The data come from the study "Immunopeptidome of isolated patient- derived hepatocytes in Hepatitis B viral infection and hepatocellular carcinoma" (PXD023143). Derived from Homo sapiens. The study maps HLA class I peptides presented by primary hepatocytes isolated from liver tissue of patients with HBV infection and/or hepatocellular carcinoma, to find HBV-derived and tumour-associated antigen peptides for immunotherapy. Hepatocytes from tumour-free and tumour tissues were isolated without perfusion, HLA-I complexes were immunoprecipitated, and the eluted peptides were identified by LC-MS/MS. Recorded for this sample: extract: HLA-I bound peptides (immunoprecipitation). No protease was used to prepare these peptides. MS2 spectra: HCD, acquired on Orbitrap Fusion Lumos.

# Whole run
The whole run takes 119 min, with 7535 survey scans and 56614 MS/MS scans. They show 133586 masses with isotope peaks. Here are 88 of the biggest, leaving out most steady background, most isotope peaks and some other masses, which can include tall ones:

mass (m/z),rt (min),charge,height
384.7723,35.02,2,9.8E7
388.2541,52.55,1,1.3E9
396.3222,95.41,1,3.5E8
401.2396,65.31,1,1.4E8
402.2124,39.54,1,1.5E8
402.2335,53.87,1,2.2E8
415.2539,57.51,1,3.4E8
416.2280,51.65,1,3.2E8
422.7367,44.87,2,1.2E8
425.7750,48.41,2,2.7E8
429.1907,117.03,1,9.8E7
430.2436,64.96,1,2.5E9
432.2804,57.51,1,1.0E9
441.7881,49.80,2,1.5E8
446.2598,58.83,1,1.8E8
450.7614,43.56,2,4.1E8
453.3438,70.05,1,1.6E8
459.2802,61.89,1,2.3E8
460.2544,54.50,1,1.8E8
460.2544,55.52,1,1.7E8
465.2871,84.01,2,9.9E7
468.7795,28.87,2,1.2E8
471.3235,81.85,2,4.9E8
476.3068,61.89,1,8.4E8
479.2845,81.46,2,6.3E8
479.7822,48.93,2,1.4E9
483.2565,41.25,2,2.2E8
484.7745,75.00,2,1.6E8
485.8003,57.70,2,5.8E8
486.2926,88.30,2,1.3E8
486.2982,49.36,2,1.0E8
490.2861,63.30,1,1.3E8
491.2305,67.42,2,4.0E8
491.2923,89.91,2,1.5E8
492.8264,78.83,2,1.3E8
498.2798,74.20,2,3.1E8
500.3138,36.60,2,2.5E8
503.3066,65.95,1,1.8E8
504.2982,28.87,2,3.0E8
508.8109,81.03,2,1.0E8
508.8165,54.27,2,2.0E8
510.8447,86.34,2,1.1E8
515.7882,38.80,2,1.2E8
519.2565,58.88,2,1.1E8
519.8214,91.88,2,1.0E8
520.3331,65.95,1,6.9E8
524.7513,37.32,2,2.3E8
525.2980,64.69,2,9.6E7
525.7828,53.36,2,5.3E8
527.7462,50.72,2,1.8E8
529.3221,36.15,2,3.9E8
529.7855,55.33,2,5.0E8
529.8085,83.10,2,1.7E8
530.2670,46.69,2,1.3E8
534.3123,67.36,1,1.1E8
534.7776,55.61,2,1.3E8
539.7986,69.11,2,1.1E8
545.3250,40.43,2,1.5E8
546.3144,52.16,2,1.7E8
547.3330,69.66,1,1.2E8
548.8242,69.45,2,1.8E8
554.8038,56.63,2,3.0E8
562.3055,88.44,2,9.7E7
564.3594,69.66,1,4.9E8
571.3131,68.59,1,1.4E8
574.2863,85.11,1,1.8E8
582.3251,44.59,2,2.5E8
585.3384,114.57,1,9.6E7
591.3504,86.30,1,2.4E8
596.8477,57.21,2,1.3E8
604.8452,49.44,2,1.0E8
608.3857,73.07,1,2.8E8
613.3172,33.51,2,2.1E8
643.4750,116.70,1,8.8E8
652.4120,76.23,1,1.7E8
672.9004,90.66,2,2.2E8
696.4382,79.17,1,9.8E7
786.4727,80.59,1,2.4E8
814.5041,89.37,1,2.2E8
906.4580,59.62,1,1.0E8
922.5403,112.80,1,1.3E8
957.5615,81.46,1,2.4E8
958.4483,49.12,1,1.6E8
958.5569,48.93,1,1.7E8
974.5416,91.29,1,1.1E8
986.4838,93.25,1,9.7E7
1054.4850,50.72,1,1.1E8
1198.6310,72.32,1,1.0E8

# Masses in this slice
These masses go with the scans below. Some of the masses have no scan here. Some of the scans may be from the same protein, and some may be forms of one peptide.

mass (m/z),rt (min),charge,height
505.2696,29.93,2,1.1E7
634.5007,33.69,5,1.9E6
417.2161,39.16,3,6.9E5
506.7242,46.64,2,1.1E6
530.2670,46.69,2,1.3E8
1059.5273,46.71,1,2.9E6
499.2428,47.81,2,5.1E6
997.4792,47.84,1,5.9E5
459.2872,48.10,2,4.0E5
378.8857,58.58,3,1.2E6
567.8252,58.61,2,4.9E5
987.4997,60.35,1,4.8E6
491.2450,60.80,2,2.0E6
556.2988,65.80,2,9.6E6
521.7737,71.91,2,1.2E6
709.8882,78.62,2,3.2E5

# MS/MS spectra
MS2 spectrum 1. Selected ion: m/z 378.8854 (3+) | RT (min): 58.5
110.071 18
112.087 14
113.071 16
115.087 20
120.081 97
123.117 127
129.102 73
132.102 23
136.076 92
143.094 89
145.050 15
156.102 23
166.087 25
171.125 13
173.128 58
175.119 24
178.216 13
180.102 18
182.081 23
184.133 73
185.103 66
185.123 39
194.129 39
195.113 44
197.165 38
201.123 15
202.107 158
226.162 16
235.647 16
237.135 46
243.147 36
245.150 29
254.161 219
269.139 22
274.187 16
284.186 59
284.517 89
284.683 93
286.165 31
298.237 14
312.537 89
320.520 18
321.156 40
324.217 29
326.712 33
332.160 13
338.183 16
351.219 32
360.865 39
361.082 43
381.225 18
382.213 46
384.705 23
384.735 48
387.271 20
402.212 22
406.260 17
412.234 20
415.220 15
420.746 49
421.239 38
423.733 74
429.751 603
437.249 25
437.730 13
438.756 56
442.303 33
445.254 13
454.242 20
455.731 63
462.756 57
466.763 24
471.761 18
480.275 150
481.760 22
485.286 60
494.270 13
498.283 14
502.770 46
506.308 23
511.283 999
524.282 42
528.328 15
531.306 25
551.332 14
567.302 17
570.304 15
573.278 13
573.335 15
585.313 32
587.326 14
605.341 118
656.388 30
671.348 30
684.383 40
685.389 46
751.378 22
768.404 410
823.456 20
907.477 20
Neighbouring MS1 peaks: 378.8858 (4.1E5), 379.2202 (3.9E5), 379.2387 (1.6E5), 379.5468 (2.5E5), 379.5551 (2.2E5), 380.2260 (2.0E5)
Proposed peptides:
#1 IPRPFSVRY, probability 99%
Source protein: Phenylalanine-4-hydroxylase (PAH, P00439)
Interpreted peaks:
112.087,imm. R-NH3
120.081,imm. F
136.076,imm. Y
175.119,b3-H2O++
182.081,y1
321.156,y2-NH3
332.160,int. PFS
338.183,y2
384.705,y6++
437.249,y3
454.242,y7-NH3++
462.756,y7++
498.283,int. PRPF
502.770,y8-NH3++
511.283,y8++
524.282,y4
585.313,int. PRPFS
587.326,int. PFSVR
671.348,y5
684.383,int. PRPFSV
751.378,y6-NH3
768.404,y6
907.477,y7-NH3

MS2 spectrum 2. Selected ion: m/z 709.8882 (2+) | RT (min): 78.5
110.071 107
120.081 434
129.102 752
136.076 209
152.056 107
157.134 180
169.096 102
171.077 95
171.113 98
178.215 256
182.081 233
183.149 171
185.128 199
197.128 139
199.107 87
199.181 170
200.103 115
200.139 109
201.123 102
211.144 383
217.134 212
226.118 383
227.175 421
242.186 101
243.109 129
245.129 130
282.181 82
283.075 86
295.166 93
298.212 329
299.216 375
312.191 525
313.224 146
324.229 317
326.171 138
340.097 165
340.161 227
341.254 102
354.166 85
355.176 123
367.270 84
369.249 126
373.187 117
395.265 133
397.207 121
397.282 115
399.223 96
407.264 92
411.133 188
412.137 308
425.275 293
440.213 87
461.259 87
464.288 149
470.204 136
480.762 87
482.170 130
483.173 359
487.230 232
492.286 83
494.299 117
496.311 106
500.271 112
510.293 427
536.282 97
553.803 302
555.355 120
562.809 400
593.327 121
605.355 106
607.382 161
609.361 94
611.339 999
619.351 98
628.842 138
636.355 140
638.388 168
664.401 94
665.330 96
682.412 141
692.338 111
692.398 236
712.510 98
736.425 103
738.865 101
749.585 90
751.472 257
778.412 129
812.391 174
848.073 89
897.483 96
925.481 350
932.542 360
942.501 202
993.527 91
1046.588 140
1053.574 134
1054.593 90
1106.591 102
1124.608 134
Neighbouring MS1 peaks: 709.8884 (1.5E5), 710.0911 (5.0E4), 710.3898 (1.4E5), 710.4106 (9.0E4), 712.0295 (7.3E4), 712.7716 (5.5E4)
Proposed peptides:
#1 FPQNPVELKALY, probability 99%
Source protein: Microtubule-actin cross-linking factor 1, isoforms 1/2/3/4/5 (MACF1, Q9UPN3)
Interpreted peaks:
120.081,imm. F
136.076,imm. Y
182.081,y1
217.134,a2
245.129,b2
295.166,y2
313.224,int. LKA
326.171,int. PVE
340.161,int. PQN
355.176,b3-H2O
373.187,b3
440.213,int. NPVE
470.204,b4-NH3
487.230,b4
494.299,y4
536.282,int. PQNPV
553.803,b10-H2O++
562.809,b10++
607.382,y5
619.351,b11++
636.355,y11++
638.388,int. PVELKA
665.330,int. PQNPVE
736.425,y6
812.391,b7
897.483,a8
925.481,b8
932.542,y8
1046.588,y9
1053.574,b9
1106.591,b10-H2O
1124.608,b10

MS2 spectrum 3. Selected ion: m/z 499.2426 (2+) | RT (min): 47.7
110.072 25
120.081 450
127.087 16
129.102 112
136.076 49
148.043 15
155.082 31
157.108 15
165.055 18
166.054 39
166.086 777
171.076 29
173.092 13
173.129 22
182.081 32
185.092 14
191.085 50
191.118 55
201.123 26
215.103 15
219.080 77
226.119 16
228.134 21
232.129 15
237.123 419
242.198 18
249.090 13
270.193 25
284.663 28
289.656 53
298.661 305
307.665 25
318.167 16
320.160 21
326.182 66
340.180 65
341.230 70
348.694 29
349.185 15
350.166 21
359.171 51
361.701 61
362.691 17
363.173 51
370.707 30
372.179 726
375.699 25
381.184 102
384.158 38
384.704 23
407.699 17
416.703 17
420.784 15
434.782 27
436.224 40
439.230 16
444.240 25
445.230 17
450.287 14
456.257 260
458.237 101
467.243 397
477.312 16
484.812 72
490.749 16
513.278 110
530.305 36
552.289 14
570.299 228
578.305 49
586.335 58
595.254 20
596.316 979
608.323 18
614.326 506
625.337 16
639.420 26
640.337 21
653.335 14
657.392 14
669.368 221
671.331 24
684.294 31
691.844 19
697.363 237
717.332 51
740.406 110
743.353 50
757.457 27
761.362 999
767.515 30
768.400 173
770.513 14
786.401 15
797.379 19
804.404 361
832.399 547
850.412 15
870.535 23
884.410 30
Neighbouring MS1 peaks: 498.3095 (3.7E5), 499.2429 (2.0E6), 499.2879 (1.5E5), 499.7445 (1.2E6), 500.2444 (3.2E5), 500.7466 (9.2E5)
Proposed peptides:
#1 RIADGTM[Oxidation]AF, probability 99%
Source protein: Homogentisate 1,2-dioxygenase (HGD, Q93099)
Interpreted peaks:
120.081,imm. F
166.086,y1
191.085,int. M[Oxidation]A-CO
219.080,int. M[Oxidation]A
237.123,y2
242.198,a2
249.090,int. TM[Oxidation]
270.193,b2
298.661,b6-H2O++
307.665,b6++
320.160,y3-CH4SO
341.230,b3
372.179,b7-H2O++
381.184,b7++
384.158,y3
407.699,b8-H2O++
416.703,b8++
439.230,b4-NH3
456.257,b4
467.243,precursor-CH4SO++
513.278,b5
586.335,a6
596.316,b6-H2O
614.326,b6
697.363,b7-CH4SO
743.353,b7-H2O
761.362,b7
768.400,b8-CH4SO
804.404,a8
832.399,b8
Likely co-fragmented peptide: KLLGNIKNV/2 at m/z 499.82, with y2 232.129, b6 639.420, y7 757.457, b7 767.515, y8 870.535

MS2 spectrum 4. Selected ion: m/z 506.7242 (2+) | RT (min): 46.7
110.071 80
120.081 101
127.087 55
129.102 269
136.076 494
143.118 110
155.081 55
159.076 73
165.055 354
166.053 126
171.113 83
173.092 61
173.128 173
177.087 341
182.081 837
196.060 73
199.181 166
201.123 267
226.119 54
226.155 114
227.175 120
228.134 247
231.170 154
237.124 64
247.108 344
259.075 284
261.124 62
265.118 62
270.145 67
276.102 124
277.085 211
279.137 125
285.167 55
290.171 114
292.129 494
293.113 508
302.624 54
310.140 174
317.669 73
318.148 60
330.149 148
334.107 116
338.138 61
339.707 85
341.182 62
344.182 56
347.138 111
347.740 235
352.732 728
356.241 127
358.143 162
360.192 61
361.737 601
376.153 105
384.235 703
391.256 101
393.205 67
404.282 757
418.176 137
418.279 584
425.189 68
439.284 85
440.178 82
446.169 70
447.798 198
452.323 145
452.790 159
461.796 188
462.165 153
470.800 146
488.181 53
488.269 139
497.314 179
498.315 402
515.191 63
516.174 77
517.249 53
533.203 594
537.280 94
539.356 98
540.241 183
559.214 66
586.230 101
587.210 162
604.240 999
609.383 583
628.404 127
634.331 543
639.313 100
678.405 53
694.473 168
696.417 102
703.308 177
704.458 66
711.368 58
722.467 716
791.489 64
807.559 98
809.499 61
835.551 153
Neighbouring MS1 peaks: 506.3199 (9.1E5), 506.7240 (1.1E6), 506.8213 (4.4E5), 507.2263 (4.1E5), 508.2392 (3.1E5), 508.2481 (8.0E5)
Proposed peptides:
#1 DAM[Oxidation]QAAVQY, probability 99%
Source protein: Microtubule-actin cross-linking factor 1, isoforms 1/2/3/4/5 (MACF1, Q9UPN3)
Interpreted peaks:
136.076,imm. Y
159.076,a2
182.081,y1
292.129,y2-H2O
293.113,y2-NH3
310.140,y2
334.107,b3
347.138,int. AM[Oxidation]Q
418.176,int. AM[Oxidation]QA
462.165,b4
515.191,b5-H2O
516.174,b5-NH3
533.203,b5
540.241,b6-CH4SO
586.230,b6-H2O
587.210,b6-NH3
604.240,b6
639.313,b7-CH4SO
703.308,b7

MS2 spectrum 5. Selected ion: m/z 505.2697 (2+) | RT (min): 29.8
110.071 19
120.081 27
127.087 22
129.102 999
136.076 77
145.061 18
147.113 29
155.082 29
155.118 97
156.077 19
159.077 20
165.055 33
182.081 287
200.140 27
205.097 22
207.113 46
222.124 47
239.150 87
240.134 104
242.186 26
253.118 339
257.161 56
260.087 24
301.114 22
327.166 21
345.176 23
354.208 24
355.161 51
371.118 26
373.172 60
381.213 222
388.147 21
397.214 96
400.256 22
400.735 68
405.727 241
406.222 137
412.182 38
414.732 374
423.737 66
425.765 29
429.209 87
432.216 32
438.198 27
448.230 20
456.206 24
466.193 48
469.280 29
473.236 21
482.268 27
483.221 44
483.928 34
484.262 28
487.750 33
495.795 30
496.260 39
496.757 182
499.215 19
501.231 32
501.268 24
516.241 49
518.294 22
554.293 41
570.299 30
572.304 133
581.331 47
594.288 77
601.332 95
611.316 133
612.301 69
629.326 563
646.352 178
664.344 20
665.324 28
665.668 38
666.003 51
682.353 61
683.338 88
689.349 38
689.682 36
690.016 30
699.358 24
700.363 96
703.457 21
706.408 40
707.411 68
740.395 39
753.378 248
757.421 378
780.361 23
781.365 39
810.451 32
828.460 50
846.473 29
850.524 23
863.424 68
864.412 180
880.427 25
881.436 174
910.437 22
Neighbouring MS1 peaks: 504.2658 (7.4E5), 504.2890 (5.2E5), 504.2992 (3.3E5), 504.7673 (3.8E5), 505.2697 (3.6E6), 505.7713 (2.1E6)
Proposed peptides:
#1 KQGDSIKAY, probability 99%
Source protein: Phenylalanine-4-hydroxylase (PAH, P00439)
Interpreted peaks:
136.076,imm. Y
182.081,y1
200.140,int. KA
239.150,b2-H2O
240.134,b2-NH3
242.186,int. IK
253.118,y2
257.161,b2
260.087,int. GDS
301.114,int. QGD
373.172,int. GDSI
381.213,y3
388.147,int. QGDS
400.256,int. SIKA
405.727,b8-H2O++
406.222,b8-NH3++
412.182,b4-NH3
414.732,b8++
429.209,b4
432.216,y8-H2O++
496.260,precursor-H2O++
496.757,precursor-NH3++
499.215,b5-NH3
516.241,b5
581.331,y5
601.332,a6
611.316,b6-H2O
612.301,b6-NH3
629.326,b6
740.395,b7-NH3
753.378,y7
757.421,b7
810.451,b8-H2O
828.460,b8
863.424,y8-H2O
864.412,y8-NH3
881.436,y8

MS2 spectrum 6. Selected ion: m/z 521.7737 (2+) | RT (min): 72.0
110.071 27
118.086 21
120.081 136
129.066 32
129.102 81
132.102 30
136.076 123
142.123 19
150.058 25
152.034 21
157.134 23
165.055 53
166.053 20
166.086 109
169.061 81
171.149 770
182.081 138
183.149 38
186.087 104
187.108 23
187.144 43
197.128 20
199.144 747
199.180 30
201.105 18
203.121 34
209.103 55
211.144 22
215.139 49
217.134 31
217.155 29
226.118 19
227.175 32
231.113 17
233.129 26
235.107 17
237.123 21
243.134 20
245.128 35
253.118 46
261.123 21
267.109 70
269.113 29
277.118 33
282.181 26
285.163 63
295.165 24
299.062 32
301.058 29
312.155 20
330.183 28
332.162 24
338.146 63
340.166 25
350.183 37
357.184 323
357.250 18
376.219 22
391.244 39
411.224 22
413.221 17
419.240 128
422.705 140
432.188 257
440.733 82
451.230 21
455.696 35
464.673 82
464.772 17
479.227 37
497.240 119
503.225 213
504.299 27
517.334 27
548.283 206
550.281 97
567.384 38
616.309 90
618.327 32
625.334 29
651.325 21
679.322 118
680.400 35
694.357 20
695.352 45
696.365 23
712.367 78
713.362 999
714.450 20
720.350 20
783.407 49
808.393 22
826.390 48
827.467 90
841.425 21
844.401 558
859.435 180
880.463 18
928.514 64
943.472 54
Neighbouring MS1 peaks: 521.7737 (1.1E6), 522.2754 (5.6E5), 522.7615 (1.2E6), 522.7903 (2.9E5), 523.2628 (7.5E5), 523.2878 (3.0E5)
Proposed peptides:
#1 VVMPIAHEF, probability 99%
Source protein: Histone deacetylase 5 (HDAC5, Q9UQL6)
Interpreted peaks:
110.071,imm. H
120.081,imm. F
166.086,y1
171.149,a2
183.149,int. PI-CO
199.144,b2
209.103,int. AH
211.144,int. PI
267.109,int. HE
277.118,y2-H2O
282.181,int. PIA
330.183,b3
338.146,int. AHE
357.184,y6++
413.221,int. MPIA
419.240,int. PIAH
422.705,y7++
432.188,y3
451.230,int. IAHE
503.225,y4
616.309,y5
695.352,y6-H2O
713.362,y6
826.390,y7-H2O
844.401,y7
943.472,y8
Likely co-fragmented peptide: GQFSKPFSF/2 at m/z 522.76, with b2 186.087, y2 253.118, y4 497.240, b5 548.283, y5 625.334, y6 712.367, y7 859.435

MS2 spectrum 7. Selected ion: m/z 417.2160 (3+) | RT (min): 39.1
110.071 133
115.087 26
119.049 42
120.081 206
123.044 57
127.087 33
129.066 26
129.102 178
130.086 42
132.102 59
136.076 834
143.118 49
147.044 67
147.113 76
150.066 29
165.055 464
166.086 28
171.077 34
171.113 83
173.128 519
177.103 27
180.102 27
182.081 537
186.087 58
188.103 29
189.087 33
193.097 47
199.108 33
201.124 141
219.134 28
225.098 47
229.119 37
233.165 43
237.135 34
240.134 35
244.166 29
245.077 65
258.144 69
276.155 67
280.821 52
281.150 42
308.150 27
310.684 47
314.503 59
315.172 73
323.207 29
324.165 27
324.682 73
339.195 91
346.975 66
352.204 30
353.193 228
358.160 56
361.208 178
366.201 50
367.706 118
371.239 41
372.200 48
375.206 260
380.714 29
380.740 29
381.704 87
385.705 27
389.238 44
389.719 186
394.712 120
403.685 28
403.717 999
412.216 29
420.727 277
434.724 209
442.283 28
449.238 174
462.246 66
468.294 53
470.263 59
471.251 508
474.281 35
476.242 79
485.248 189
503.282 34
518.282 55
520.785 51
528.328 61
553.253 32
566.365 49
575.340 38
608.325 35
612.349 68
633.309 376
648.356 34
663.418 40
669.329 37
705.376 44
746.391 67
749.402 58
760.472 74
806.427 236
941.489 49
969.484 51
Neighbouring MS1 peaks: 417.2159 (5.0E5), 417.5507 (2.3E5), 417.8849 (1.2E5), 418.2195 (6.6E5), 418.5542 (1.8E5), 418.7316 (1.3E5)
Proposed peptides:
#1 TPVRTGHGYVY, probability 99%
Source protein: Enhancer of filamentation 1 (NEDD9, Q14511)
Interpreted peaks:
110.071,imm. H
136.076,imm. Y
171.113,a2
182.081,y1
199.108,b2
281.150,y2
366.201,b7-H2O++
375.206,b7++
394.712,b8-H2O++
403.717,b8++
476.242,b9-H2O++
485.248,b9++
612.349,b6
648.356,int. PVRTGH
749.402,b7
806.427,b8
941.489,a9
969.484,b9

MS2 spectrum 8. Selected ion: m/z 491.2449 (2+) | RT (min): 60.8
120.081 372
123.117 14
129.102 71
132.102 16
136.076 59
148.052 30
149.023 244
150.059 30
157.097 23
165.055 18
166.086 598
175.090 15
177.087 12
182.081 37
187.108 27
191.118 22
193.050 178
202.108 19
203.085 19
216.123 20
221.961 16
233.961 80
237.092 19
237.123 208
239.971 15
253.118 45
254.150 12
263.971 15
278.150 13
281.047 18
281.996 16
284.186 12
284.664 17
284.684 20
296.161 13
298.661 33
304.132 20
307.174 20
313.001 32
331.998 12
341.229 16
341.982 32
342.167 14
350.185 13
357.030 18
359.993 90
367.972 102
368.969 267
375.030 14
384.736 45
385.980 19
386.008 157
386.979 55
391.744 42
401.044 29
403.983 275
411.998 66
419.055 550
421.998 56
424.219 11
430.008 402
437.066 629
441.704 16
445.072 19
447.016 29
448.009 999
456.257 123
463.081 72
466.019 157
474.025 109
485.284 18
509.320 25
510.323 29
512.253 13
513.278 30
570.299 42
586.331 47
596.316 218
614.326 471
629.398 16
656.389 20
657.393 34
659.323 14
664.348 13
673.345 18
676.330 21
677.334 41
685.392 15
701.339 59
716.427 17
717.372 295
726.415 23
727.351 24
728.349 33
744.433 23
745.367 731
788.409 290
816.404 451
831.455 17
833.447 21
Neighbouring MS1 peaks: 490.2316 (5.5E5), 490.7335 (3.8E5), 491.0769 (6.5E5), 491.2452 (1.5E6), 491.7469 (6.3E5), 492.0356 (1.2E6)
Compared with scan 3, this peptide measures about 16.00 Da lighter. The peaks in common include scan 3's b3, b4, b5, b6, y1 and y2. Moved by the same mass: that scan's b7 to 745.367, b8 to 816.404.
Proposed peptides:
#1 RIADGTMAF, probability 99%
Source protein: Homogentisate 1,2-dioxygenase (HGD, Q93099)
Interpreted peaks:
120.081,imm. F
166.086,y1
237.123,y2
298.661,b6-H2O++
304.132,int. TMA
341.229,b3
456.257,b4
485.284,a5
513.278,b5
586.331,a6
596.316,b6-H2O
614.326,b6
717.372,a7
727.351,b7-H2O
745.367,b7
788.409,a8
816.404,b8

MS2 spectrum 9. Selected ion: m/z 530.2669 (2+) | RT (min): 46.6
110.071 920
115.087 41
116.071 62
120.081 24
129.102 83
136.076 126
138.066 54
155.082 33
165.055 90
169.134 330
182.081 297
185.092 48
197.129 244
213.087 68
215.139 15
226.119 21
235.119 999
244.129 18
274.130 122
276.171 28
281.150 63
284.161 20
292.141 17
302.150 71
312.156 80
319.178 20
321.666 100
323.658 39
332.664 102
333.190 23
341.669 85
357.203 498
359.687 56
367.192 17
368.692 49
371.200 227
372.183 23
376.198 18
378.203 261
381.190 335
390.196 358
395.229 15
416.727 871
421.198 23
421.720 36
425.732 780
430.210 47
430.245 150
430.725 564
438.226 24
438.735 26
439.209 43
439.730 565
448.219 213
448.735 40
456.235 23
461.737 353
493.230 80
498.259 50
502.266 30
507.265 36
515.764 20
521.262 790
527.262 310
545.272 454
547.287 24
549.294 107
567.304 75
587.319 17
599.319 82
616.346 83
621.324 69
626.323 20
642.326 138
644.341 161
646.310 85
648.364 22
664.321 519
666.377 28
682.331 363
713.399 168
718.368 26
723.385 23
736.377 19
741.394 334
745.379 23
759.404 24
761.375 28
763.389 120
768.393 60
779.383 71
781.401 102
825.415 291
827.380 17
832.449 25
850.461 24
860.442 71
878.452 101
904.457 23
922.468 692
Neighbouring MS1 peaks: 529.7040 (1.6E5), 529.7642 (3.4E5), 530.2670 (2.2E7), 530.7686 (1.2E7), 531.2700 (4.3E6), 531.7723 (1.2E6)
Proposed peptides:
#1 HPGFKDPVY, probability 99%
Source protein: Phenylalanine-4-hydroxylase (PAH, P00439)
Interpreted peaks:
110.071,imm. H
120.081,imm. F
136.076,imm. Y
155.082,int. PG
169.134,int. PV-CO
182.081,y1
185.092,int. DP-CO
197.129,int. PV
213.087,int. DP
235.119,b2
244.129,int. KD
274.130,b3-H2O
276.171,int. FK
281.150,y2
292.141,b3
302.150,int. PGF
312.156,int. DPV
332.664,b6-H2O++
333.190,int. GFK
341.669,b6++
378.203,y3
381.190,b7-H2O++
390.196,b7++
421.198,b4-H2O
430.245,int. PGFK
430.725,b8-H2O++
439.209,b4
439.730,b8++
448.219,int. GFKD
461.737,y8++
493.230,y4
521.262,precursor-H2O++
545.272,int. PGFKD
549.294,b5-H2O
567.304,b5
621.324,y5
642.326,int. PGFKDP
664.321,b6-H2O
682.331,b6
761.375,b7-H2O
768.393,y6
779.383,b7
825.415,y7
850.461,a8
860.442,b8-H2O
878.452,b8
904.457,y8-H2O
922.468,y8

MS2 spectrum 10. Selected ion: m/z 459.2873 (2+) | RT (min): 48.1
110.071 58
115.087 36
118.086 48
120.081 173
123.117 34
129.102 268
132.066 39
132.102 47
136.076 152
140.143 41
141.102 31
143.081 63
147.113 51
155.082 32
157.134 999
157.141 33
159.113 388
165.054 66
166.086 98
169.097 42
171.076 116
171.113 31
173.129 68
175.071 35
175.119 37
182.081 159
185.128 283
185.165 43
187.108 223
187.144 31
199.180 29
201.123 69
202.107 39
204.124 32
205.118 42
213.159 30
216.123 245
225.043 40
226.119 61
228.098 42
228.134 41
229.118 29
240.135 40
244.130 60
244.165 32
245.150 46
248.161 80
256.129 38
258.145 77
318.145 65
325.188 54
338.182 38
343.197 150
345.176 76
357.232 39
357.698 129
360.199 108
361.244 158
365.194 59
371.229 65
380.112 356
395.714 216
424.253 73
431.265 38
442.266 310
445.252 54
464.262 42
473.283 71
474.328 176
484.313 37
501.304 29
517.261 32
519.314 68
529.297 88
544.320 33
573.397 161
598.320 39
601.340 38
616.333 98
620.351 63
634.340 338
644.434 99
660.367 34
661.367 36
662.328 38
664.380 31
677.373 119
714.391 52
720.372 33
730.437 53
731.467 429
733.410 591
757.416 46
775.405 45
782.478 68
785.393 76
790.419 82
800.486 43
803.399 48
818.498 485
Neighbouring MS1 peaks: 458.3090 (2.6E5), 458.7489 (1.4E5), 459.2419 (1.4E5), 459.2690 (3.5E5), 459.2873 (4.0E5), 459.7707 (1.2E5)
Proposed peptides:
#1 VSSAVILTK, probability 99%
Source protein: Sodium/bile acid cotransporter 7 (SLC10A7, Q0GE19)
Interpreted peaks:
129.102,y1-H2O
147.113,y1
159.113,a2
169.097,b2-H2O
187.108,b2
240.135,int. SAV-H2O
248.161,y2
256.129,b3-H2O
258.145,int. SAV
345.176,b4
357.232,y7-H2O++
361.244,y3
371.229,int. SAVI
474.328,y4
573.397,y5
644.434,y6
731.467,y7
800.486,y8-H2O
818.498,y8

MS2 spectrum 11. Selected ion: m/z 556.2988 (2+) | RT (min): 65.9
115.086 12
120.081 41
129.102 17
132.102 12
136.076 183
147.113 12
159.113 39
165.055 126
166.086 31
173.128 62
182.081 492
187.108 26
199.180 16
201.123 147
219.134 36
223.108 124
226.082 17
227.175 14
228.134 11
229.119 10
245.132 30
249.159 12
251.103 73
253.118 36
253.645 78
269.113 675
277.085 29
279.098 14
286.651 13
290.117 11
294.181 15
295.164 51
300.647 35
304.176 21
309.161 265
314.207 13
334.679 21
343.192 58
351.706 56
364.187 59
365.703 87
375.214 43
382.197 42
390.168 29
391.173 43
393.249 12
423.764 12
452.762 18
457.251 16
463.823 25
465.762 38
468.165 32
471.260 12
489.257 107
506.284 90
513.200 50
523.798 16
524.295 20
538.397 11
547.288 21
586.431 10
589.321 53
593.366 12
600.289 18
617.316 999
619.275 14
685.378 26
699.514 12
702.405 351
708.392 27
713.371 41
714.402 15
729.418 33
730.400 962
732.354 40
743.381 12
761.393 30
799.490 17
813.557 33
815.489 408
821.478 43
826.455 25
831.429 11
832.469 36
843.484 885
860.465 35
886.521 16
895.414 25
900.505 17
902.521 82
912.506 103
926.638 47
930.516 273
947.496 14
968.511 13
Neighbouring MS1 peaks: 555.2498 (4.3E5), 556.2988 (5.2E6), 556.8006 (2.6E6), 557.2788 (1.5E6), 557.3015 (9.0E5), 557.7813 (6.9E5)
Proposed peptides:
#1 RFANQILSY, probability 99%
Source protein: Phenylalanine-4-hydroxylase (PAH, P00439)
Interpreted peaks:
120.081,imm. F
136.076,imm. Y
173.128,int. LS-CO
182.081,y1
199.180,int. IL-CO
201.123,int. LS
227.175,int. IL
245.132,b4++
251.103,y2-H2O
269.113,y2
300.647,b5-NH3++
304.176,b2
309.161,b5++
314.207,int. ILS
364.187,y3-H2O
365.703,b6++
375.214,b3
382.197,y3
457.251,b8-NH3++
465.762,b8++
489.257,b4
547.288,precursor-H2O++
589.321,a5
600.289,b5-NH3
617.316,b5
702.405,a6
713.371,b6-NH3
730.400,b6
815.489,a7
826.455,b7-NH3
843.484,b7
902.521,a8
912.506,b8-H2O
930.516,b8
Likely co-fragmented peptide: SVLNLVIVKK/2 at m/z 556.87, with y1 147.113, b2 187.108, y5 586.431, y6 699.514, y7 813.557, y8 926.638

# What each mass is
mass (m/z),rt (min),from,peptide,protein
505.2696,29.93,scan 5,KQGDSIKAY,PAH
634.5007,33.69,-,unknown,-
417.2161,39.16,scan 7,TPVRTGHGYVY,NEDD9
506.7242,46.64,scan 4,DAM[Oxidation]QAAVQY,MACF1
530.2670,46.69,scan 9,HPGFKDPVY,PAH
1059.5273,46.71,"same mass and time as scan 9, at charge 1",HPGFKDPVY,PAH
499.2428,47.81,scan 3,RIADGTM[Oxidation]AF,HGD
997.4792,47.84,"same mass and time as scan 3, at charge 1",RIADGTM[Oxidation]AF,HGD
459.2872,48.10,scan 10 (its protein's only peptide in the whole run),VSSAVILTK,SLC10A7 (rests on one peptide)
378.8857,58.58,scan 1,IPRPFSVRY,PAH
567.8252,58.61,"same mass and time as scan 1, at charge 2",IPRPFSVRY,PAH
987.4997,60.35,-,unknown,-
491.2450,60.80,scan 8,RIADGTMAF,HGD
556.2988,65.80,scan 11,RFANQILSY,PAH
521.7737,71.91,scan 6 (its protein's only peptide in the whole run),VVMPIAHEF,HDAC5 (rests on one peptide)
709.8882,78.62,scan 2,FPQNPVELKALY,MACF1

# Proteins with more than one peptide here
- Scans 1, 5, 9 and 11: 4 peptides of Phenylalanine-4-hydroxylase (PAH, P00439). These scans cover residues 130-138, 146-154, 335-343 and 406-414 of its 452 residues.
- Scans 2 and 4: 2 peptides of Microtubule-actin cross-linking factor 1, isoforms 1/2/3/4/5 (MACF1, Q9UPN3). These scans cover residues 342-353 and 6110-6118 of its 7388 residues.